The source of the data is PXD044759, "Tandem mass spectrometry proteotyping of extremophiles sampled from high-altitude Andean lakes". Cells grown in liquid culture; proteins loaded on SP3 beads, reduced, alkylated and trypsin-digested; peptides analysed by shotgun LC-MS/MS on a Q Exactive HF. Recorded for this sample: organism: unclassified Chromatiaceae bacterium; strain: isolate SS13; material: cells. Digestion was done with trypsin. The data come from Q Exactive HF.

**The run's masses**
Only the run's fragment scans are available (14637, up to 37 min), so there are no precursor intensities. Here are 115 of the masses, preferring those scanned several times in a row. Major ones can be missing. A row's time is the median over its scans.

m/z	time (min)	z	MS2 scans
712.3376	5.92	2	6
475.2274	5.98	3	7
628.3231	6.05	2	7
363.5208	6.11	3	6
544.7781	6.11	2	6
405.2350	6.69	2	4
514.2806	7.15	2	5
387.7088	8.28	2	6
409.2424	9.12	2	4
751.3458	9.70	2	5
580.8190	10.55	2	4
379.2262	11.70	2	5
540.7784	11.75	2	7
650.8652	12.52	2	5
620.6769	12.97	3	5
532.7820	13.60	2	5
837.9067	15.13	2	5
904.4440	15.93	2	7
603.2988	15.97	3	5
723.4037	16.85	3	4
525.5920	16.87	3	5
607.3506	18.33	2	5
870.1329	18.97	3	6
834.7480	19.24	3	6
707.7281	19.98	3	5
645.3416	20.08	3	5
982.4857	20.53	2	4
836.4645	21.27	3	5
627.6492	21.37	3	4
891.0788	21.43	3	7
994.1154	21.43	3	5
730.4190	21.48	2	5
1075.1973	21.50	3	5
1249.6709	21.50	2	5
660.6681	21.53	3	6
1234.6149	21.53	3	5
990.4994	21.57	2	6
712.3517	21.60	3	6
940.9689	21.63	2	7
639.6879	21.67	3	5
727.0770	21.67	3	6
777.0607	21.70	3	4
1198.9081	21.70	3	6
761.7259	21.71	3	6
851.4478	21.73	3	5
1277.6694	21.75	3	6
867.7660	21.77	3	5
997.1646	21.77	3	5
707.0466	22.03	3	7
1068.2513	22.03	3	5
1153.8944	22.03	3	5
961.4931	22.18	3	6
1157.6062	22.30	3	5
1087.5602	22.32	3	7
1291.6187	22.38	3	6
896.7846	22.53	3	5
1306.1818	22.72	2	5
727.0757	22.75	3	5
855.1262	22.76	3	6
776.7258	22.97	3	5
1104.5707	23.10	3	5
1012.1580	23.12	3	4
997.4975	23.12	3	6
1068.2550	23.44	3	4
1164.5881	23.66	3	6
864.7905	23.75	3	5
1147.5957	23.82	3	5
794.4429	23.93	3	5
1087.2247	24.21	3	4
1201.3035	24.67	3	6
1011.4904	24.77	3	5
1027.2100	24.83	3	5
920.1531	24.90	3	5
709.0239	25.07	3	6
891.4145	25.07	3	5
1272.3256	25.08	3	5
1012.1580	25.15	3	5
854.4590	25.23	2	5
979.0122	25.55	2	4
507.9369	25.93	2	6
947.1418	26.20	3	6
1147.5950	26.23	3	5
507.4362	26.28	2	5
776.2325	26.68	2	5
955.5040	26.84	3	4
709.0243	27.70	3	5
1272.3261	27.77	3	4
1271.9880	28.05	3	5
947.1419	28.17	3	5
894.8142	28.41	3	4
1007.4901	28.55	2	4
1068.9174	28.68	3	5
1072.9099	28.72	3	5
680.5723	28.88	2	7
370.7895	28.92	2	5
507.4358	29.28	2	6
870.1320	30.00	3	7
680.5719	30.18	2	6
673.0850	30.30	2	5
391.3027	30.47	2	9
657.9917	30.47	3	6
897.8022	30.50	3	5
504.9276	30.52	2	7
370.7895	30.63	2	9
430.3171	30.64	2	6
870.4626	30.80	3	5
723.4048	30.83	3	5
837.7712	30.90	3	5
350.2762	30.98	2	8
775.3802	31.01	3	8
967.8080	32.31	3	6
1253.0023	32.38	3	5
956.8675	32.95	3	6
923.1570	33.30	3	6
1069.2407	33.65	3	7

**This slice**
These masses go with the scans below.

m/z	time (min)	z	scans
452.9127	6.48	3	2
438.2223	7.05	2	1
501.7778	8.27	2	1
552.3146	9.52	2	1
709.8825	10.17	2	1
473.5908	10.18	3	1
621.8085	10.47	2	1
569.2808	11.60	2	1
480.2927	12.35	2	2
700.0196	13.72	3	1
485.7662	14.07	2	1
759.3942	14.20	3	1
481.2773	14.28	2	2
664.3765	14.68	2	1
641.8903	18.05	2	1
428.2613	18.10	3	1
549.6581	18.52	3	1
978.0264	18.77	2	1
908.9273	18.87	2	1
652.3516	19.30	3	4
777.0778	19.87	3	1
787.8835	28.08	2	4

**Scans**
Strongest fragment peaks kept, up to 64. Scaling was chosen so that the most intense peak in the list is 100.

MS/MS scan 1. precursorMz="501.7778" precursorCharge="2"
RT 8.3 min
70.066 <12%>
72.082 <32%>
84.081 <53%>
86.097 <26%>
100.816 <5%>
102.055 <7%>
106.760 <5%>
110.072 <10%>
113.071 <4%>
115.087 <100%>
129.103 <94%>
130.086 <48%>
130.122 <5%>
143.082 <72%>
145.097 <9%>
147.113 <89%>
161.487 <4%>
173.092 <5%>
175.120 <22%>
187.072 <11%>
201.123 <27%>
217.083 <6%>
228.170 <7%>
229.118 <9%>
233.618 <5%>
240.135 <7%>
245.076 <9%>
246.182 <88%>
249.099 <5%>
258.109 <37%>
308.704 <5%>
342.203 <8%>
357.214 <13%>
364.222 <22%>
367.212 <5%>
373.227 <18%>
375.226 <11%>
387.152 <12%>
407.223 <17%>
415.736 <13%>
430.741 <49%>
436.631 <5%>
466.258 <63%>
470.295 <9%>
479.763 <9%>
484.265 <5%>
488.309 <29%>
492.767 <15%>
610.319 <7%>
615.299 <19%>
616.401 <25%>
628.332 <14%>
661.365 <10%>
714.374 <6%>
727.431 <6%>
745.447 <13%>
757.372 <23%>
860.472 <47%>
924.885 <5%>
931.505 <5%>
Best hit: AADEKLEVK
Match confidence: very high
Fragment ions: y1 +K = 147.113, y2 +V = 246.182, y3 +E = 375.226, y4 +L = 488.309, y5 +K = 616.401, y5 2+ = 308.704, y6 +E = 745.447, y6 2+ = 373.227, y7 +D = 860.472, y7 2+ = 430.741, y8 +A = 931.505, y8 2+ = 466.258, b2 +AA = 143.082, b3 +D = 258.109, b4 +E = 387.152, b6 +KL = 628.332, b7 +E = 757.372, y1-H2O = 129.103, y1-NH3 = 130.086, y2-H2O = 228.170, y3-H2O = 357.214, y4-H2O = 470.295, y6-H2O = 727.431, y6-H2O 2+ = 364.222, b6-H2O = 610.319, a2 = 115.087, parent-H2O 2+ = 492.767, int AD = 187.072, int EV-CO = 201.123, int DE-CO = 217.083, int EV = 229.118, int DE = 245.076, int LEV = 342.203, Imm-V = 72.082, Imm-K-NH3 = 84.081, Imm-L/I = 86.097, Imm-E = 102.055

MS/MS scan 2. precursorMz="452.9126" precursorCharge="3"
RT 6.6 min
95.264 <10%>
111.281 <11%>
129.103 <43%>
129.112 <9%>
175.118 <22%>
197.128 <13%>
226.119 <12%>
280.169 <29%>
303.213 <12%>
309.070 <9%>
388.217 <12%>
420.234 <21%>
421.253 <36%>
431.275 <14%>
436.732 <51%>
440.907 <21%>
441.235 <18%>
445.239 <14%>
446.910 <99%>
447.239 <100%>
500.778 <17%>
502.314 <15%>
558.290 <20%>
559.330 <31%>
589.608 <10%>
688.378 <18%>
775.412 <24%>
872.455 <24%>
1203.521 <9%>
Best hit: QLDKPSEGAQKR
Match confidence: very high
Fragment ions: y1 +R = 175.118, y2 +K = 303.213, y3 +Q = 431.275, y4 +A = 502.314, y5 +G = 559.330, y5 2+ = 280.169, y6 +E = 688.378, y7 +S = 775.412, y8 +P = 872.455, y8 2+ = 436.732, y9 2+ +K = 500.778, y10 2+ +D = 558.290, parent-H2O 3+ = 446.910, parent-NH3 3+ = 447.239, Imm-R = 129.112

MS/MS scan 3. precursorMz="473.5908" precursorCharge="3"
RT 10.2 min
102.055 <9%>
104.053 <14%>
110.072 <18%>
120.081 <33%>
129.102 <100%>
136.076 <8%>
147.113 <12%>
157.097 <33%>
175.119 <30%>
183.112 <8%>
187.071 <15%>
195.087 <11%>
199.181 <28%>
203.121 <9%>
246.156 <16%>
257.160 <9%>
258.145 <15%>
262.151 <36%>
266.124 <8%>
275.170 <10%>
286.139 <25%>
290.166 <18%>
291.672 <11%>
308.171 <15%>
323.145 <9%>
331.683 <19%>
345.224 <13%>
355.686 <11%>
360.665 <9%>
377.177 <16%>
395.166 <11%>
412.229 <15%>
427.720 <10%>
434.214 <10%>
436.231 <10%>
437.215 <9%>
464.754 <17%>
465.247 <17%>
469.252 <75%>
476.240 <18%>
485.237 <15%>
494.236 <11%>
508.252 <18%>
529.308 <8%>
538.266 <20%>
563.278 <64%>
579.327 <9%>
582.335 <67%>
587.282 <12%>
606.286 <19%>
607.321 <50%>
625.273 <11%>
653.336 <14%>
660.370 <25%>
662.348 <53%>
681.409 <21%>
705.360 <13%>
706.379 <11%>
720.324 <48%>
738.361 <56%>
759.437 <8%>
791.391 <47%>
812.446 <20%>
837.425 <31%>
Best hit: IGEHAVMVIGHQK
Match confidence: very high
Fragment ions: y1 +K = 147.113, y2 +Q = 275.170, y3 +H = 412.229, y4 +G = 469.252, y5 +I = 582.335, y5 2+ = 291.672, y6 +V = 681.409, y7 +M = 812.446, y12 2+ = 653.336, b4 = 437.215, b5 +A = 508.252, b6 +V = 607.321, b7 +M = 738.361, b8 +V = 837.425, y1-H2O = 129.102, y2-H2O = 257.160, y2-NH3 = 258.145, a6 = 579.327, int HAV = 308.171, int GHQ = 323.145, int GEHA = 395.166, int IGHQ = 436.231, Imm-E = 102.055, Imm-M = 104.053, Imm-H = 110.072

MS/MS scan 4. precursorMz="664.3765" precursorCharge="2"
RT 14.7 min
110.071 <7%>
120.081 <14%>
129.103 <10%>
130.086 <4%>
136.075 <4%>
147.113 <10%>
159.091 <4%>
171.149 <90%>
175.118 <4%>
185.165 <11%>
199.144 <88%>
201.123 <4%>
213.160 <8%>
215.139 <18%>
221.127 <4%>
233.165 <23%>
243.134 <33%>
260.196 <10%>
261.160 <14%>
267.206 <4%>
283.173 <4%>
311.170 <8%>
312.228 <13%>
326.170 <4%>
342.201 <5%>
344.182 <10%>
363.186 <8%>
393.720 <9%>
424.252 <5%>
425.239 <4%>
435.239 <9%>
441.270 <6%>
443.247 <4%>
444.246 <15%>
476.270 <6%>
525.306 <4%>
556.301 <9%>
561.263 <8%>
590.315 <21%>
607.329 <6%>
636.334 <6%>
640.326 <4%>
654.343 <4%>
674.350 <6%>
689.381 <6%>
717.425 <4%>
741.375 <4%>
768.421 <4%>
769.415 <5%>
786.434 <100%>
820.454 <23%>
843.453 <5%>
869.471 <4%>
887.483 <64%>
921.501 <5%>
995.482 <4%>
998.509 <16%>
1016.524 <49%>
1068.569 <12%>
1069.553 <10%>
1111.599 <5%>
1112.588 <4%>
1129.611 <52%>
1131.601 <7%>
Best hit: VVIETPVNLSEK
Match confidence: very high
Fragment ions: y1 +K = 147.113, y3 +SE = 363.186, y4 +L = 476.270, y5 +N = 590.315, y6 +V = 689.381, y7 +P = 786.434, y7 2+ = 393.720, y8 +T = 887.483, y8 2+ = 444.246, y9 +E = 1016.524, y10 +I = 1129.611, b2 +VV = 199.144, b3 +I = 312.228, b4 +E = 441.270, y1-H2O = 129.103, y1-NH3 = 130.086, y7-H2O = 768.421, y7-NH3 = 769.415, y8-H2O = 869.471, y8-H2O 2+ = 435.239, y9-H2O = 998.509, y10-H2O = 1111.599, y10-NH3 = 1112.588, y10-H2O 2+ = 556.301, a2 = 171.149, int VI-CO = 185.165, int LS = 201.123, int VI = 213.160, int IE-CO = 215.139, int IE = 243.134, int PVN = 311.170, int IET-H2O = 326.170, int VIE = 342.201, int IET = 344.182, int PVNL = 424.252, int VIET = 443.247, int PVNLSE = 640.326

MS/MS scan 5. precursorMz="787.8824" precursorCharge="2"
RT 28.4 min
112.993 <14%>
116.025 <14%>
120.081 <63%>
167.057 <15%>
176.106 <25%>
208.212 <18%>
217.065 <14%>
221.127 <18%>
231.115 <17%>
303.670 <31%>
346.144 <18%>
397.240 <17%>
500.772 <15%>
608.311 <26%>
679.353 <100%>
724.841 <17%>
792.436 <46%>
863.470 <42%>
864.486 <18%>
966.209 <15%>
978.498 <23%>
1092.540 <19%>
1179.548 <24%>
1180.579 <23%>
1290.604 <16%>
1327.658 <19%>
Best hit: no reliable match

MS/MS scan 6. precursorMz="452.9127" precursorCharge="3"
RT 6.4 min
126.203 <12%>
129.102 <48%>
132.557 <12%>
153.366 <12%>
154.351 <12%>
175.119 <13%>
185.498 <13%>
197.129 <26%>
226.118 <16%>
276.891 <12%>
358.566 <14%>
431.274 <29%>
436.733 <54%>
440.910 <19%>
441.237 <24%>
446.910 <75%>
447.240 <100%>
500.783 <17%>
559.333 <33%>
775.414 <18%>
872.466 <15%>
Same precursor as scan 2 and at about the same time. The peaks in common include scan 2's y1, y3, y5, y7, y8, y8 2+ and y9 2+.
Best hit: QLDKPSEGAQKR
Match confidence: very high
Fragment ions: y1 +R = 175.119, y3 +QK = 431.274, y5 +GA = 559.333, y7 +SE = 775.414, y8 +P = 872.466, y8 2+ = 436.733, y9 2+ +K = 500.783, parent-H2O 3+ = 446.910, parent-NH3 3+ = 447.240

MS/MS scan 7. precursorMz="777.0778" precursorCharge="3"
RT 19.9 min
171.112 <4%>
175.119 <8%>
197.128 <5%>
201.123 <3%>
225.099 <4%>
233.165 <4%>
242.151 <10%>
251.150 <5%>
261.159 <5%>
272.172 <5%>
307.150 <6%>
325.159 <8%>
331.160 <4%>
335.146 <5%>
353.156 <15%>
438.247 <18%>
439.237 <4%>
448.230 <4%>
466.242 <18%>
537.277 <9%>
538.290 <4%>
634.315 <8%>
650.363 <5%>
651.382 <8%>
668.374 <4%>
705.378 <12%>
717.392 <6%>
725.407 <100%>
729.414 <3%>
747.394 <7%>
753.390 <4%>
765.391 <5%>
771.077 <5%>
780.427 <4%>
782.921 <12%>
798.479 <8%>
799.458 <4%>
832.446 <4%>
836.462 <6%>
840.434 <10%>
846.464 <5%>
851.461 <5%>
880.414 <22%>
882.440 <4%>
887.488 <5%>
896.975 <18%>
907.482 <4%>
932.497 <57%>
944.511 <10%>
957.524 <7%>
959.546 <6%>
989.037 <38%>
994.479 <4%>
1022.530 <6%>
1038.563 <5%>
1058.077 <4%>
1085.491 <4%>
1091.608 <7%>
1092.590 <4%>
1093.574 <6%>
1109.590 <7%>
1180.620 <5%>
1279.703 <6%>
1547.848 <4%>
Best hit: AGSHLALDDIRESIAELVTYR
Match confidence: very high
Fragment ions: y1 +R = 175.119, y5 = 651.382, y6 +E = 780.427, y7 +A = 851.461, y10 +ESI = 1180.620, y12 2+ +IR = 725.407, y13 2+ +D = 782.921, y14 2+ +D = 840.434, y15 2+ +L = 896.975, y16 2+ +A = 932.497, y17 2+ +L = 989.037, y18 3+ +H = 705.378, b4 = 353.156, b5 +L = 466.242, b6 +A = 537.277, b7 +L = 650.363, b8 +D = 765.391, b9 +D = 880.414, b4-H2O = 335.146, b5-H2O = 448.230, a4 = 325.159, a5 = 438.247, parent-H2O 3+ = 771.077, int SI = 201.123, int SH = 225.099, int HL = 251.150

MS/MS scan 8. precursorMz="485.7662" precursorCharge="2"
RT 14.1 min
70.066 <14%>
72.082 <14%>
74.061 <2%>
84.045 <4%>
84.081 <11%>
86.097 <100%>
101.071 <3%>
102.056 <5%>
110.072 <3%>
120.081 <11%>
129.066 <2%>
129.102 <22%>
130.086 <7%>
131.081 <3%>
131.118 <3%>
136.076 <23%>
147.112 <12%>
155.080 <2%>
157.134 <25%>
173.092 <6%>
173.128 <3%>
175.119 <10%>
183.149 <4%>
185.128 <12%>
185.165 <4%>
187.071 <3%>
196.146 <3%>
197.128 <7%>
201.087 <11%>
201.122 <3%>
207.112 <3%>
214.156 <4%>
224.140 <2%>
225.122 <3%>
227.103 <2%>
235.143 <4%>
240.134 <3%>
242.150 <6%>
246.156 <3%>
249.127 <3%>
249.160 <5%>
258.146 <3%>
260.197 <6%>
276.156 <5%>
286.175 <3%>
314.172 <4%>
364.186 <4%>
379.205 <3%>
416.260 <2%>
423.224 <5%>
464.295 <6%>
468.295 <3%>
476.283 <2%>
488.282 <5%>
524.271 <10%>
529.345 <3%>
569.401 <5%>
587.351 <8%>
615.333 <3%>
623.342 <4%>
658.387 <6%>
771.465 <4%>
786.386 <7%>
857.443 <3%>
Best hit: LAYVTFEK
Match confidence: very high
Fragment ions: y1 +K = 147.112, y2 +E = 276.156, y3 +F = 423.224, y4 +T = 524.271, y5 +V = 623.342, y7 +AY = 857.443, b2 +LA = 185.128, y1-H2O = 129.102, y1-NH3 = 130.086, y2-H2O = 258.146, a2 = 157.134, int VT-CO = 173.128, int VT = 201.122, int YVT = 364.186, Imm-V = 72.082, Imm-T = 74.061, Imm-E-H2O = 84.045, Imm-K-NH3 = 84.081, Imm-L/I = 86.097, Imm-E = 102.056, Imm-F = 120.081, Imm-Y = 136.076

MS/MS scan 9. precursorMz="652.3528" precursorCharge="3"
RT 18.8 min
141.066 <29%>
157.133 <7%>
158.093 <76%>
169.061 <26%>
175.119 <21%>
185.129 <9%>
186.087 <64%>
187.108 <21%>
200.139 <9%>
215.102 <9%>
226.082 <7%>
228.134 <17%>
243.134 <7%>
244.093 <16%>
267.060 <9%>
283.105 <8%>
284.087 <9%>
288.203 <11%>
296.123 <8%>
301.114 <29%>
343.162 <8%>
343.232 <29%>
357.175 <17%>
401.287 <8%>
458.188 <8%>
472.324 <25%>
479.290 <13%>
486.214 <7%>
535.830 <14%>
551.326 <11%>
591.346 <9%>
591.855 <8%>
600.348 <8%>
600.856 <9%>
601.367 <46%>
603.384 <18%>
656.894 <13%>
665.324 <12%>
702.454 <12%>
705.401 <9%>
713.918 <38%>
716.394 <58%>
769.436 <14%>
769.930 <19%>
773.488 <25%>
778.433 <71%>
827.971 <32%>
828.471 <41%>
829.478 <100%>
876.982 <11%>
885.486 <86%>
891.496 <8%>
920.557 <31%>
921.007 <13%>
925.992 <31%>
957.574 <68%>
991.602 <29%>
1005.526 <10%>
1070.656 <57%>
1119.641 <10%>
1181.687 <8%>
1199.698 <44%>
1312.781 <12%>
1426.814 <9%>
Best hit: NADVENLELKLDEAILR
Match confidence: very high
Fragment ions: y1 +R = 175.119, y2 +L = 288.203, y3 +I = 401.287, y4 +A = 472.324, y5 +E = 601.367, y6 +D = 716.394, y7 +L = 829.478, y8 +K = 957.574, y8 2+ = 479.290, y9 +L = 1070.656, y9 2+ = 535.830, y10 +E = 1199.698, y10 2+ = 600.348, y11 +L = 1312.781, y11 2+ = 656.894, y12 +N = 1426.814, y12 2+ = 713.918, y13 2+ +E = 778.433, y14 2+ +V = 827.971, y15 2+ +D = 885.486, y16 2+ +A = 921.007, b2 +NA = 186.087, b3 +D = 301.114, y10-H2O = 1181.687, y10-H2O 2+ = 591.346, y12-NH3 2+ = 705.401, y13-H2O 2+ = 769.436, y13-NH3 2+ = 769.930, b2-NH3 = 169.061, b3-H2O = 283.105, b3-NH3 = 284.087, a2 = 158.093, int AI-CO = 157.133, int AI = 185.129, int DV-CO = 187.108, int NL-CO = 200.139, int DV = 215.102, int EN-H2O = 226.082, int NL = 228.134, int LE = 243.134, int EN = 244.093, int VEN = 343.162, int ENL = 357.175, int DVEN = 458.188, y14 2+ M+1 = 828.471

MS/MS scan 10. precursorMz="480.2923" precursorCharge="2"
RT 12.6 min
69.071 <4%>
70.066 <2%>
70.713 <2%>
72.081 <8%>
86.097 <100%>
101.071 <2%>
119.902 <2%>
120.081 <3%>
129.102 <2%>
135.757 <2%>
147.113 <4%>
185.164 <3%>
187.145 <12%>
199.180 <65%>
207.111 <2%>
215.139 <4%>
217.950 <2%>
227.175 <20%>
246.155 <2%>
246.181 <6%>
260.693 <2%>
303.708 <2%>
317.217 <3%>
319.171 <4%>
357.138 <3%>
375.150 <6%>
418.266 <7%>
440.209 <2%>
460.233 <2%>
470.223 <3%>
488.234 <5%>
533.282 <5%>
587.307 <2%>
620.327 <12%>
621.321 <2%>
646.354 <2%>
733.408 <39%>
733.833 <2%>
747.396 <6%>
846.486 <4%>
Best hit: IILSDTAVK
Match confidence: high
Fragment ions: y1 +K = 147.113, y2 +V = 246.181, y3 +A = 317.217, y4 +T = 418.266, y6 +SD = 620.327, y7 +L = 733.408, y8 +I = 846.486, b2 +II = 227.175, y1-H2O = 129.102, a2 = 199.180, int SDTA = 375.150, Imm-V = 72.081, Imm-L/I = 86.097

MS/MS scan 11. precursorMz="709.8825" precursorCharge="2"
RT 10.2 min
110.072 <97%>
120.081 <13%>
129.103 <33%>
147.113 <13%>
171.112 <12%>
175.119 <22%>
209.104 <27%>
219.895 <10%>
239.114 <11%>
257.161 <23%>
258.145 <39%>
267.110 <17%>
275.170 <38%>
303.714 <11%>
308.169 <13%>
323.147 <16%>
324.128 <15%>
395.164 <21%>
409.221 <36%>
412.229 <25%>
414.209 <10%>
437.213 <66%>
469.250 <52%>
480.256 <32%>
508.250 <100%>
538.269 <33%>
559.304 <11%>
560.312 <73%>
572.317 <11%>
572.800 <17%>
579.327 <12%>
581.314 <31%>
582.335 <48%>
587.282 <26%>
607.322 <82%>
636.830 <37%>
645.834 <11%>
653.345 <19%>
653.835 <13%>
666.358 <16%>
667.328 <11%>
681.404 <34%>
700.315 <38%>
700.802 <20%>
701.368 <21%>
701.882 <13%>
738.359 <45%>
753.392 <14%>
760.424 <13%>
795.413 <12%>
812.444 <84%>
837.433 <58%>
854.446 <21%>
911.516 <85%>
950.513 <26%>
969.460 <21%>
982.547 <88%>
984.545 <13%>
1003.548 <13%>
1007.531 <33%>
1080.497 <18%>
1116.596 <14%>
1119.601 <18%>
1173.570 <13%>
The same neutral mass as scan 3, at another charge and at about the same time. Recurring here: scan 3's y1, y2, y3, y4, y5, y6, y7 and y12 2+.
Best hit: IGEHAVMVIGHQK
Match confidence: very high
Fragment ions: y1 +K = 147.113, y2 +Q = 275.170, y3 +H = 412.229, y4 +G = 469.250, y5 +I = 582.335, y6 +V = 681.404, y7 +M = 812.444, y8 +V = 911.516, y9 +A = 982.547, y10 +H = 1119.601, y10 2+ = 560.312, y12 2+ +GE = 653.345, b2 +IG = 171.112, b4 +EH = 437.213, b5 +A = 508.250, b6 +V = 607.322, b7 +M = 738.359, b8 +V = 837.433, b9 +I = 950.513, b10 +G = 1007.531, b11 2+ +H = 572.800, b12 2+ +Q = 636.830, y1-H2O = 129.103, y2-H2O = 257.161, y2-NH3 = 258.145, y7-NH3 = 795.413, a4 = 409.221, a5 = 480.256, a6 = 579.327, parent-NH3 2+ = 701.368, int HA = 209.104, int EH-CO = 239.114, int EH = 267.110, int HAV = 308.169, int GHQ = 323.147, int GEH = 324.128, int GEHA = 395.164, Imm-H = 110.072

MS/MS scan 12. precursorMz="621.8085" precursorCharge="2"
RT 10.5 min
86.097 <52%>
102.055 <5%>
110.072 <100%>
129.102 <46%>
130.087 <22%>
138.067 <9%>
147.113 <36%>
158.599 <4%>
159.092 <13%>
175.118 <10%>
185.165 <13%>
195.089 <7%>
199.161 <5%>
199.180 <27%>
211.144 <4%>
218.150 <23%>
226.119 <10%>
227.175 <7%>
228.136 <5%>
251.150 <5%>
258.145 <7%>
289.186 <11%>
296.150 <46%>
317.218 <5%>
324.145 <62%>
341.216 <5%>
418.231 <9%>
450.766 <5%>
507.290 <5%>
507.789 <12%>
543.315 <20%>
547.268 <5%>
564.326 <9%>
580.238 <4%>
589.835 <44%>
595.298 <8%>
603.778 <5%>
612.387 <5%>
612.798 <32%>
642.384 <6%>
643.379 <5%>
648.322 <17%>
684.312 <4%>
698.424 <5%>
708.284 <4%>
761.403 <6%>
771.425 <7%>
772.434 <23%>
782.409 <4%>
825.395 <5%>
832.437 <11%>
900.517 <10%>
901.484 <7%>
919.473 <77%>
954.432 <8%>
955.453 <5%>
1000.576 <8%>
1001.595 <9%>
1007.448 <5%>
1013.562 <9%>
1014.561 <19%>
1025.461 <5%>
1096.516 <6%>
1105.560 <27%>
Best hit: HWSAITEEAAK
Match confidence: very high
Fragment ions: y1 +K = 147.113, y2 +A = 218.150, y3 +A = 289.186, y4 +E = 418.231, y5 +E = 547.268, y6 +T = 648.322, y7 +I = 761.403, y8 +A = 832.437, y9 +S = 919.473, y10 +W = 1105.560, b2 +HW = 324.145, b5 +SAI = 595.298, b7 +TE = 825.395, b8 +E = 954.432, b9 +A = 1025.461, b10 +A = 1096.516, y1-H2O = 129.102, y1-NH3 = 130.087, b9-H2O = 1007.448, a2 = 296.150, parent-H2O 2+ = 612.798, Imm-L/I = 86.097, Imm-E = 102.055, Imm-H = 110.072, Imm-W = 159.092

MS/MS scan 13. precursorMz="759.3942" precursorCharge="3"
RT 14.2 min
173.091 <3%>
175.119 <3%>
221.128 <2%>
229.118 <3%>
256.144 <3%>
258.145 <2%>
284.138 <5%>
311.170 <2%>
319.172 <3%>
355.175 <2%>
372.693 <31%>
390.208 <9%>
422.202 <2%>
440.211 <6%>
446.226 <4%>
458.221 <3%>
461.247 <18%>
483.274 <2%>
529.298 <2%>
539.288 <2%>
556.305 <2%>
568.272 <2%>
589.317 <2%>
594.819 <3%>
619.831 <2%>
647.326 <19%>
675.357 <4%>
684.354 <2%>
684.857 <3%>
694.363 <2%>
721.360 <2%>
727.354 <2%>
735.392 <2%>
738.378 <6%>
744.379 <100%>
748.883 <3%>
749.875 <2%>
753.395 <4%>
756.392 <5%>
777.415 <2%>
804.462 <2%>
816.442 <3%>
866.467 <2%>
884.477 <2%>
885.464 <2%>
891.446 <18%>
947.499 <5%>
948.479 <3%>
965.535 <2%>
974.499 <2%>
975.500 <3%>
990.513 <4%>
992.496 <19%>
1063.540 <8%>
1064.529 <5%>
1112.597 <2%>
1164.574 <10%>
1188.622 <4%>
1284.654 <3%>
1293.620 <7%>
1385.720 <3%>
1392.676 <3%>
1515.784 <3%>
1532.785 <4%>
Best hit: EAKEQGLKVETATFPWAASGR
Match confidence: very high
Fragment ions: y1 +R = 175.119, y3 +SG = 319.172, y4 +A = 390.208, y5 +A = 461.247, y6 +W = 647.326, y7 +P = 744.379, y7 2+ = 372.693, y8 +F = 891.446, y8 2+ = 446.226, y9 +T = 992.496, y10 +A = 1063.540, y11 +T = 1164.574, y12 +E = 1293.620, y13 +V = 1392.676, y18 2+ = 974.499, b4 = 458.221, b7 +QGL = 756.392, b8 +K = 884.477, b10 +VE = 1112.597, b13 +TAT = 1385.720, b14 +F = 1532.785, y7-NH3 = 727.354, b3-H2O = 311.170, b4-H2O = 440.211, b5-H2O = 568.272, b7-H2O = 738.378, b8-H2O = 866.467, b9-H2O = 965.535, b9-H2O 2+ = 483.274, b13-H2O 2+ = 684.354, b13-NH3 2+ = 684.857, b14-NH3 = 1515.784, a2 = 173.091, parent-H2O 3+ = 753.395, int VE = 229.118, int PW-CO = 256.144, int KE = 258.145, int PW = 284.138, int PWA = 355.175

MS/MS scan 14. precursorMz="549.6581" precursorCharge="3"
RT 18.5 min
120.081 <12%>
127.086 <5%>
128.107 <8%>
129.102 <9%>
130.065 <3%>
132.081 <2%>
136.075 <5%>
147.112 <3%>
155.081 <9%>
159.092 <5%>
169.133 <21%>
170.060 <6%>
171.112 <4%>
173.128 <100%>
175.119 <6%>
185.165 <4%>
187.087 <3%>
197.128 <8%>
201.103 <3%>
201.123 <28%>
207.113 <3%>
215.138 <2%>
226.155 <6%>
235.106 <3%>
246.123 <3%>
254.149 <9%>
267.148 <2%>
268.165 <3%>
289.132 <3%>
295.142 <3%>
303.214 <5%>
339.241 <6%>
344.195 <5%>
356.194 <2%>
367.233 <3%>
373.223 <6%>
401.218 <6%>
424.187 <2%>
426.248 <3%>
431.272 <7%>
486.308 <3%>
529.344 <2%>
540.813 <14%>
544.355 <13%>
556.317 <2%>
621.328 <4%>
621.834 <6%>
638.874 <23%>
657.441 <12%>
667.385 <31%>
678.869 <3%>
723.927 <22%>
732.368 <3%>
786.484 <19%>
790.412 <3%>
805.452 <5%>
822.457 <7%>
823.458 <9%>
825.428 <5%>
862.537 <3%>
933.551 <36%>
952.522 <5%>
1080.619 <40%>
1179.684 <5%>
Best hit: TVIGPVFFEIIQRK
Match confidence: very high
Fragment ions: y1 +K = 147.112, y2 +R = 303.214, y3 +Q = 431.272, y4 +I = 544.355, y5 +I = 657.441, y6 +E = 786.484, y7 +F = 933.551, y8 +F = 1080.619, y8 2+ = 540.813, y9 +V = 1179.684, y10 2+ +P = 638.874, y11 2+ +G = 667.385, y12 2+ +I = 723.927, b2 +TV = 201.123, y1-H2O = 129.102, a2 = 173.128, int GP-CO = 127.086, int GP = 155.081, int PV-CO = 169.133, int IG = 171.112, int PV = 197.128, int GPV = 254.149, int FF-CO = 267.148, int IGP = 268.165, int FF = 295.142, int PVF = 344.195, int VIGP = 367.233, int GPVF = 401.218, int FFE = 424.187, Imm-F = 120.081

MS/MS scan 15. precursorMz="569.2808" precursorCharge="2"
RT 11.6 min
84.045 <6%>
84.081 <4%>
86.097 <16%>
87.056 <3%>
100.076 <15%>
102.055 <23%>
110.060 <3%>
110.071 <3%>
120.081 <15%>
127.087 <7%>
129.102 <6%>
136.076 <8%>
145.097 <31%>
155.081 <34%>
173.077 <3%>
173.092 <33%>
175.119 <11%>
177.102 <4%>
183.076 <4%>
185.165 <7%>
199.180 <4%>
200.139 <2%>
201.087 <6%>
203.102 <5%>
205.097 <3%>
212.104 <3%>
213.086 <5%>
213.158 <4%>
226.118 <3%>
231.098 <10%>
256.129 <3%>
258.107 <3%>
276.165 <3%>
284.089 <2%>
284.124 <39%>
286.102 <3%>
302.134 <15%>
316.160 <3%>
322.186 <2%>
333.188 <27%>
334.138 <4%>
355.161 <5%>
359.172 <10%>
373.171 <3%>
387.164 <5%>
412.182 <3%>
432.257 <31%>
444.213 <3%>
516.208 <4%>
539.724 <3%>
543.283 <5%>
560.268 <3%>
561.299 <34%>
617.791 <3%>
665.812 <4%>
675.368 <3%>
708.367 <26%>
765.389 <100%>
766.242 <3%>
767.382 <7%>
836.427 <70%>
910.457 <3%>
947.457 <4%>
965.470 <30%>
Best hit: ATEAGFEVGTR
Match confidence: very high
Fragment ions: y1 +R = 175.119, y2 +T = 276.165, y3 +G = 333.188, y4 +V = 432.257, y5 +E = 561.299, y6 +F = 708.367, y7 +G = 765.389, y8 +A = 836.427, y9 +E = 965.470, b2 +AT = 173.092, b3 +E = 302.134, b4 +A = 373.171, y3-NH3 = 316.160, y5-H2O = 543.283, y9-H2O = 947.457, b2-H2O = 155.081, b3-H2O = 284.124, b4-H2O = 355.161, b5-H2O = 412.182, a2 = 145.097, int GF-CO = 177.102, int EA-H2O = 183.076, int EA = 201.087, int TE-CO = 203.102, int GF = 205.097, int TE-H2O = 213.086, int TE = 231.098, int EAG = 258.107, int GFE = 334.138, Imm-E-H2O = 84.045, Imm-E = 102.055, Imm-F = 120.081

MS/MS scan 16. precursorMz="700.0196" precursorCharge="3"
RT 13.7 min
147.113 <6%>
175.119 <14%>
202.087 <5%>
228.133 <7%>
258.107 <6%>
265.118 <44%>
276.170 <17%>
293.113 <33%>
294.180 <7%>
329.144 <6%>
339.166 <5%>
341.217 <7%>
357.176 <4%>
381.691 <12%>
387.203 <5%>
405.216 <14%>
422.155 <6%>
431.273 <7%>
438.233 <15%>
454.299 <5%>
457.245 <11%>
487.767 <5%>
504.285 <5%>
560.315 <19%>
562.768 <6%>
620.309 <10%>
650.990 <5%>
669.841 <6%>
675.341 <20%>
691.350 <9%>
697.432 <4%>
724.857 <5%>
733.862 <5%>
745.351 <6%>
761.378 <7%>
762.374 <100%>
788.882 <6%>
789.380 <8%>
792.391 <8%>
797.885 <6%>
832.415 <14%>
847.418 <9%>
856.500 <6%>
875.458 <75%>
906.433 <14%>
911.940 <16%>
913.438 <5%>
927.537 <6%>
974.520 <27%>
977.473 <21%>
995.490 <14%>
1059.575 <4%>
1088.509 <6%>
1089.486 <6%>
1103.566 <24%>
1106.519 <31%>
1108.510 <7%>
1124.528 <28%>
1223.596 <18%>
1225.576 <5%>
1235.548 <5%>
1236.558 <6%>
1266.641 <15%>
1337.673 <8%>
Best hit: FKEVQEAYEVLSDEQKR
Match confidence: very high
Fragment ions: y1 +R = 175.119, y3 +QK = 431.273, y4 +E = 560.315, y5 +D = 675.341, y6 +S = 762.374, y6 2+ = 381.691, y7 +L = 875.458, y7 2+ = 438.233, y8 +V = 974.520, y8 2+ = 487.767, y9 +E = 1103.566, y10 +Y = 1266.641, y11 +A = 1337.673, y12 2+ +E = 733.862, y13 2+ +Q = 797.885, y14 2+ +V = 847.418, y15 2+ +E = 911.940, b2 +FK = 276.170, b3 +E = 405.216, b4 +V = 504.285, b6 +QE = 761.378, b7 +A = 832.415, b8 +Y = 995.490, b9 +E = 1124.528, b9 2+ = 562.768, b10 +V = 1223.596, y6-NH3 = 745.351, y12-H2O 2+ = 724.857, y13-H2O 2+ = 788.882, y13-NH3 2+ = 789.380, b3-H2O = 387.203, b8-H2O = 977.473, b9-H2O = 1106.519, int VQ = 228.133, int QE = 258.107, int YE-CO = 265.118, int YE = 293.113, int QEA = 329.144, int EVQ-H2O = 339.166, int EVQ = 357.176

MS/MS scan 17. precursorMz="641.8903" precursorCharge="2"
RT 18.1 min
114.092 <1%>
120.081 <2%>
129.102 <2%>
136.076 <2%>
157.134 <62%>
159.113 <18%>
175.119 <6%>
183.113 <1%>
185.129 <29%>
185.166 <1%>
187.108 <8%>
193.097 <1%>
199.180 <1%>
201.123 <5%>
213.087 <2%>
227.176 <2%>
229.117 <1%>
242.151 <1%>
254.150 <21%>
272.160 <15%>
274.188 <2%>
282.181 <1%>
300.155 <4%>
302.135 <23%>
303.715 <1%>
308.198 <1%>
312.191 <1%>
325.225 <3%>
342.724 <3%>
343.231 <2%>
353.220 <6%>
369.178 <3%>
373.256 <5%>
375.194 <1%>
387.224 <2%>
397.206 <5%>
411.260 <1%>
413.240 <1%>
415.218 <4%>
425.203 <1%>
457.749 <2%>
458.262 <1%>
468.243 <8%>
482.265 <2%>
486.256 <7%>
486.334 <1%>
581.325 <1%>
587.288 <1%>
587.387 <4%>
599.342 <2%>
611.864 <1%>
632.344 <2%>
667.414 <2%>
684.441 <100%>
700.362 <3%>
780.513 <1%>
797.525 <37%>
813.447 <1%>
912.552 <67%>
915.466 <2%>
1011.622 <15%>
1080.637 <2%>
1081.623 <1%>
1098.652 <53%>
Best hit: AISVDLPTIVVR
Match confidence: very high
Fragment ions: y1 +R = 175.119, y2 +V = 274.188, y3 +V = 373.256, y5 +TI = 587.387, y6 +P = 684.441, y6 2+ = 342.724, y7 +L = 797.525, y8 +D = 912.552, y9 +V = 1011.622, y10 +S = 1098.652, b2 +AI = 185.129, b3 +S = 272.160, b5 +VD = 486.256, b6 +L = 599.342, y6-NH3 = 667.414, y10-H2O = 1080.637, y10-NH3 = 1081.623, b3-H2O = 254.150, b4-H2O = 353.220, b5-H2O = 468.243, b6-H2O = 581.325, a2 = 157.134, a5 = 458.262, int SV-CO = 159.113, int IS-H2O = 183.113, int SV = 187.108, int IS = 201.123, int DL = 229.117, int SVD = 302.135, int LPT = 312.191, int PTIV = 411.260, int ISVD = 415.218

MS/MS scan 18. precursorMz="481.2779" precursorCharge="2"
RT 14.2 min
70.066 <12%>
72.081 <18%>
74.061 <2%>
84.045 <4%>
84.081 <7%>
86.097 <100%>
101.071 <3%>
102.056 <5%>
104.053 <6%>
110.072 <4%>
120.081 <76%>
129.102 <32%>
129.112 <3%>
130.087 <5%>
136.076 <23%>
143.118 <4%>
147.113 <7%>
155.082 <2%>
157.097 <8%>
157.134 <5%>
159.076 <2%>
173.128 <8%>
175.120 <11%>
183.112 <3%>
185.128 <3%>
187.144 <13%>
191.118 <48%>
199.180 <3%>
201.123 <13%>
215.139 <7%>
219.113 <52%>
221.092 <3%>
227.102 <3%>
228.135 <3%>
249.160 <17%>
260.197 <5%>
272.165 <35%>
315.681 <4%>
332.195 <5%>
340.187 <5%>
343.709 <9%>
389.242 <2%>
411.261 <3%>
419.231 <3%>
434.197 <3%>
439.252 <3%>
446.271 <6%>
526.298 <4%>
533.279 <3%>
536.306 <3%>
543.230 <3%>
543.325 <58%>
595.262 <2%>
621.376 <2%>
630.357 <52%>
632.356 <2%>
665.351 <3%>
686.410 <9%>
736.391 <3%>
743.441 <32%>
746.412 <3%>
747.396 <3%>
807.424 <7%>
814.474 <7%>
Best hit: FAISPGLTR
Match confidence: high
Fragment ions: y1 +R = 175.120, y4 +GLT = 446.271, y5 +P = 543.325, y5 2+ = 272.165, y6 +S = 630.357, y6 2+ = 315.681, y7 +I = 743.441, y8 +A = 814.474, b2 +FA = 219.113, b3 +I = 332.195, b4 +S = 419.231, y5-NH3 = 526.298, a2 = 191.118, int PG = 155.082, int AI-CO = 157.134, int IS-CO = 173.128, int IS-H2O = 183.112, int AI = 185.128, int LT-CO = 187.144, int IS = 201.123, int LT = 215.139, Imm-P = 70.066, Imm-T = 74.061, Imm-L/I = 86.097, Imm-F = 120.081, Imm-R = 129.112

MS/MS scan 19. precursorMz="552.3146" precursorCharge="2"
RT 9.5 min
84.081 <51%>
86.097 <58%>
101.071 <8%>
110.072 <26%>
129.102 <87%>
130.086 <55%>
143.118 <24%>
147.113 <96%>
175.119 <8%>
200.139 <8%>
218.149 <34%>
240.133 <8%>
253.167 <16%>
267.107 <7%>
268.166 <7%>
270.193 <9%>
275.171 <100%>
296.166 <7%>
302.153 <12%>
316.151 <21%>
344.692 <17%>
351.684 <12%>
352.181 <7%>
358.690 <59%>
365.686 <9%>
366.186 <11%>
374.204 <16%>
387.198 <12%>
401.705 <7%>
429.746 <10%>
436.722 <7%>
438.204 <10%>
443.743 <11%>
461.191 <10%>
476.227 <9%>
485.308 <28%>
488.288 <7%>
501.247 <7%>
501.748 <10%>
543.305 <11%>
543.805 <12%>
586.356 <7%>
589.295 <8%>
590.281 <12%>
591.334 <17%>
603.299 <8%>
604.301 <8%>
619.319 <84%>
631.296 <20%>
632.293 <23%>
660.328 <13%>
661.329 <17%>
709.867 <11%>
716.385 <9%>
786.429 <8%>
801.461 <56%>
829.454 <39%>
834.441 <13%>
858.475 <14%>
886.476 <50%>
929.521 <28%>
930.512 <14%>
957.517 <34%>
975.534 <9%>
Best hit: IREGYPIGAK
Match confidence: very high
Fragment ions: y1 +K = 147.113, y2 +A = 218.149, y3 +G = 275.171, y5 +PI = 485.308, y8 +EGY = 834.441, b2 +IR = 270.193, b5 +EGY = 619.319, b6 2+ +P = 358.690, b7 +I = 829.454, b8 +G = 886.476, b8 2+ = 443.743, b9 +A = 957.517, y1-H2O = 129.102, y1-NH3 = 130.086, y2-H2O = 200.139, b2-NH3 = 253.167, a7 = 801.461, a9 = 929.521, parent-H2O 2+ = 543.305, parent-NH3 2+ = 543.805, int PIG = 268.166, Imm-K-NH3 = 84.081, Imm-L/I = 86.097

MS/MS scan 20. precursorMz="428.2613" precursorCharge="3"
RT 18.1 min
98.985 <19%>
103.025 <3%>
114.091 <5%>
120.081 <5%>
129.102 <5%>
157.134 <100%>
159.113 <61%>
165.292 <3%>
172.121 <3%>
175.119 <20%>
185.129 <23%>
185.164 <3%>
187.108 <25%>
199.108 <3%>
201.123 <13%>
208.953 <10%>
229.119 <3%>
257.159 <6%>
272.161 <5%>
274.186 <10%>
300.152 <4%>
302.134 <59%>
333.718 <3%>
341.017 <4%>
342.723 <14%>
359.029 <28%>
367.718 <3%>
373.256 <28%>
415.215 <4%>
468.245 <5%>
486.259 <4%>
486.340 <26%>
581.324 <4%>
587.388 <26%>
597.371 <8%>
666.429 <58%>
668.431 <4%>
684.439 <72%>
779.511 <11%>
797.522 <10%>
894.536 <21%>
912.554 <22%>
The same neutral mass as scan 17, in a different charge state and at about the same time. Recurring here: scan 17's y1, y2, y3, y5, y6, y6 2+, y7 and y8.
Best hit: AISVDLPTIVVR
Match confidence: very high
Fragment ions: y1 +R = 175.119, y2 +V = 274.186, y3 +V = 373.256, y4 +I = 486.340, y5 +T = 587.388, y6 +P = 684.439, y6 2+ = 342.723, y7 +L = 797.522, y8 +D = 912.554, b2 +AI = 185.129, b3 +S = 272.161, b5 +VD = 486.259, y2-NH3 = 257.159, y6-H2O = 666.429, y6-H2O 2+ = 333.718, y7-H2O = 779.511, y8-H2O = 894.536, y11-H2O 2+ = 597.371, b5-H2O = 468.245, b6-H2O = 581.324, a2 = 157.134, int SV-CO = 159.113, int SV = 187.108, int PT = 199.108, int IS = 201.123, int DL = 229.119, int SVD = 302.134

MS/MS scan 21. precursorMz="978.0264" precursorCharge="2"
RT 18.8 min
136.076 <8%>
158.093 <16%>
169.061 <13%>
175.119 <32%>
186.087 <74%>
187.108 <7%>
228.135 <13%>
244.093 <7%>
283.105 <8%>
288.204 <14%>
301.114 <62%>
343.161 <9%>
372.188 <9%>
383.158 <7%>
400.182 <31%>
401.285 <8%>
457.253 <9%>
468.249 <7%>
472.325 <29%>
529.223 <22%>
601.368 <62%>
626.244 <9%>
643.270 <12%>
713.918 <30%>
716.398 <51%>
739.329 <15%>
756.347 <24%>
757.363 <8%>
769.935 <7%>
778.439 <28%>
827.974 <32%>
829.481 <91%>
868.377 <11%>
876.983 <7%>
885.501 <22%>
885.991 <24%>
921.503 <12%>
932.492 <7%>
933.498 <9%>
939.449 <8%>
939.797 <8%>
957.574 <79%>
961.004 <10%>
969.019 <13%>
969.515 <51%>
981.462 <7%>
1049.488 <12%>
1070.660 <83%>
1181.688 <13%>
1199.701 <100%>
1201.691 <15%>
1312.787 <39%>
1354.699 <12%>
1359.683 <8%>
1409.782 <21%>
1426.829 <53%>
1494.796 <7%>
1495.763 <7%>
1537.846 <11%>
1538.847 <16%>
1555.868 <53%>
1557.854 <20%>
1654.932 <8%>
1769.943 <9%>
Same neutral mass as scan 9, at another charge and at about the same time. Shared peaks include that scan's y8, y9, y10, y11, y12, y12 2+, y13 2+ and y14 2+.
Best hit: NADVENLELKLDEAILR
Match confidence: very high
Fragment ions: y1 +R = 175.119, y2 +L = 288.204, y3 +I = 401.285, y4 +A = 472.325, y5 +E = 601.368, y6 +D = 716.398, y7 +L = 829.481, y8 +K = 957.574, y9 +L = 1070.660, y10 +E = 1199.701, y11 +L = 1312.787, y12 +N = 1426.829, y12 2+ = 713.918, y13 +E = 1555.868, y13 2+ = 778.439, y14 +V = 1654.932, y14 2+ = 827.974, b2 +NA = 186.087, b3 +D = 301.114, b4 +V = 400.182, b5 +E = 529.223, b6 +N = 643.270, b7 +L = 756.347, b12 = 1354.699, y10-H2O = 1181.688, y13-H2O = 1537.846, y13-NH3 = 1538.847, y15-NH3 2+ = 876.983, b2-NH3 = 169.061, b3-H2O = 283.105, b4-NH3 = 383.158, b6-NH3 = 626.244, b7-NH3 = 739.329, b8-NH3 = 868.377, b9-NH3 = 981.462, a2 = 158.093, a4 = 372.188, parent-H2O 2+ = 969.019, parent-NH3 2+ = 969.515, int NL = 228.135, int EN = 244.093, int VEN = 343.161

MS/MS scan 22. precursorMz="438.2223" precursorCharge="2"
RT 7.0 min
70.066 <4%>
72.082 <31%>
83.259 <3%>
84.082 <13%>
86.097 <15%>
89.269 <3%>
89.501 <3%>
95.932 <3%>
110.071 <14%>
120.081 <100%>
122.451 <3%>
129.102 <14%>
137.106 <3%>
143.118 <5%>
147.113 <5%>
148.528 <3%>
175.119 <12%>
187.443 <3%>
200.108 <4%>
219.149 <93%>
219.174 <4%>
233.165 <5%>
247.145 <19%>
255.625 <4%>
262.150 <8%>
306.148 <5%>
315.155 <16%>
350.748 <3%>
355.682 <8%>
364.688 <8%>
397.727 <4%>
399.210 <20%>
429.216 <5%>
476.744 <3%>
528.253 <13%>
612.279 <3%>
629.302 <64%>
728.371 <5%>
Best hit: FVTEHSR
Match confidence: very high
Fragment ions: y1 +R = 175.119, y2 +S = 262.150, y3 +H = 399.210, y4 +E = 528.253, y5 +T = 629.302, y5 2+ = 315.155, y6 +V = 728.371, y6 2+ = 364.688, b2 +FV = 247.145, y4-H2O 2+ = 255.625, y5-NH3 = 612.279, y5-H2O 2+ = 306.148, y6-H2O 2+ = 355.682, a2 = 219.149, parent-H2O 2+ = 429.216, Imm-V = 72.082, Imm-H = 110.071, Imm-F = 120.081

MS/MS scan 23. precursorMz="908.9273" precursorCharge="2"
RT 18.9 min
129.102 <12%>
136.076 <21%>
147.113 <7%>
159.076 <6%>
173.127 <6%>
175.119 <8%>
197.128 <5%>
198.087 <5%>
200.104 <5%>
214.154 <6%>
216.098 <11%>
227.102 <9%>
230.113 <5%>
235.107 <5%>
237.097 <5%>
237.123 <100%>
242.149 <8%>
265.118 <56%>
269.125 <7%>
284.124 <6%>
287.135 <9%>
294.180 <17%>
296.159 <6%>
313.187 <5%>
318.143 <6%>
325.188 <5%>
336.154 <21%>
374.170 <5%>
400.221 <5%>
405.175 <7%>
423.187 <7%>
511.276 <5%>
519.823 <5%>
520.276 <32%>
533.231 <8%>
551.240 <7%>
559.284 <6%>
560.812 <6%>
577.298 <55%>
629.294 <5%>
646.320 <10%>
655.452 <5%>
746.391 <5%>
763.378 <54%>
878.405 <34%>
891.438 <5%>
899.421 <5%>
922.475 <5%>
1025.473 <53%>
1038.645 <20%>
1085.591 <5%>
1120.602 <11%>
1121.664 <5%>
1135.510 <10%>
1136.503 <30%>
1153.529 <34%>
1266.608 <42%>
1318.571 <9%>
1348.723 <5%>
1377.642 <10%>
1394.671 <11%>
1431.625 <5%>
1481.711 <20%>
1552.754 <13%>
Best hit: TYASQLQFDWGPEFK
Match confidence: very high
Fragment ions: y1 +K = 147.113, y2 +F = 294.180, y4 +PE = 520.276, y5 +G = 577.298, y6 +W = 763.378, y7 +D = 878.405, y8 +F = 1025.473, y9 +Q = 1153.529, y10 +L = 1266.608, y11 +Q = 1394.671, y12 +S = 1481.711, y13 +A = 1552.754, b2 +TY = 265.118, b3 +A = 336.154, b4 +S = 423.187, b5 +Q = 551.240, y1-H2O = 129.102, y5-H2O = 559.284, y9-H2O = 1135.510, y9-NH3 = 1136.503, y11-NH3 = 1377.642, b3-H2O = 318.143, b4-H2O = 405.175, b5-H2O = 533.231, b6-H2O = 646.320, a2 = 237.123, int AS = 159.076, int SQ-H2O = 198.087, int QL-CO = 214.154, int SQ = 216.098, int PE = 227.102, int YA = 235.107, int QL = 242.149, int ASQ-H2O = 269.125, int GPE = 284.124, int ASQ = 287.135, int PEF = 374.170, int ASQL = 400.221, Imm-Y = 136.076

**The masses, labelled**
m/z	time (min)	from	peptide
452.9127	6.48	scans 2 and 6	QLDKPSEGAQKR
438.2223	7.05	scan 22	FVTEHSR
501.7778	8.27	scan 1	AADEKLEVK
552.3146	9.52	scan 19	IREGYPIGAK
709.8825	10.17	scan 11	IGEHAVMVIGHQK
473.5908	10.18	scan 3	IGEHAVMVIGHQK
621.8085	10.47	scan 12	HWSAITEEAAK
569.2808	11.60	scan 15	ATEAGFEVGTR
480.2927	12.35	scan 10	IILSDTAVK
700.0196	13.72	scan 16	FKEVQEAYEVLSDEQKR
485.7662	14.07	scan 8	LAYVTFEK
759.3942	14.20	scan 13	EAKEQGLKVETATFPWAASGR
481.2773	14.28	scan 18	FAISPGLTR
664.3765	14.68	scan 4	VVIETPVNLSEK
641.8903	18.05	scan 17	AISVDLPTIVVR
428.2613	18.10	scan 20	AISVDLPTIVVR
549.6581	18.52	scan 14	TVIGPVFFEIIQRK
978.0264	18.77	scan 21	NADVENLELKLDEAILR
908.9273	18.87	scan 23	TYASQLQFDWGPEFK
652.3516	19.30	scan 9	NADVENLELKLDEAILR
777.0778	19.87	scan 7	AGSHLALDDIRESIAELVTYR
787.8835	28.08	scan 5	unassigned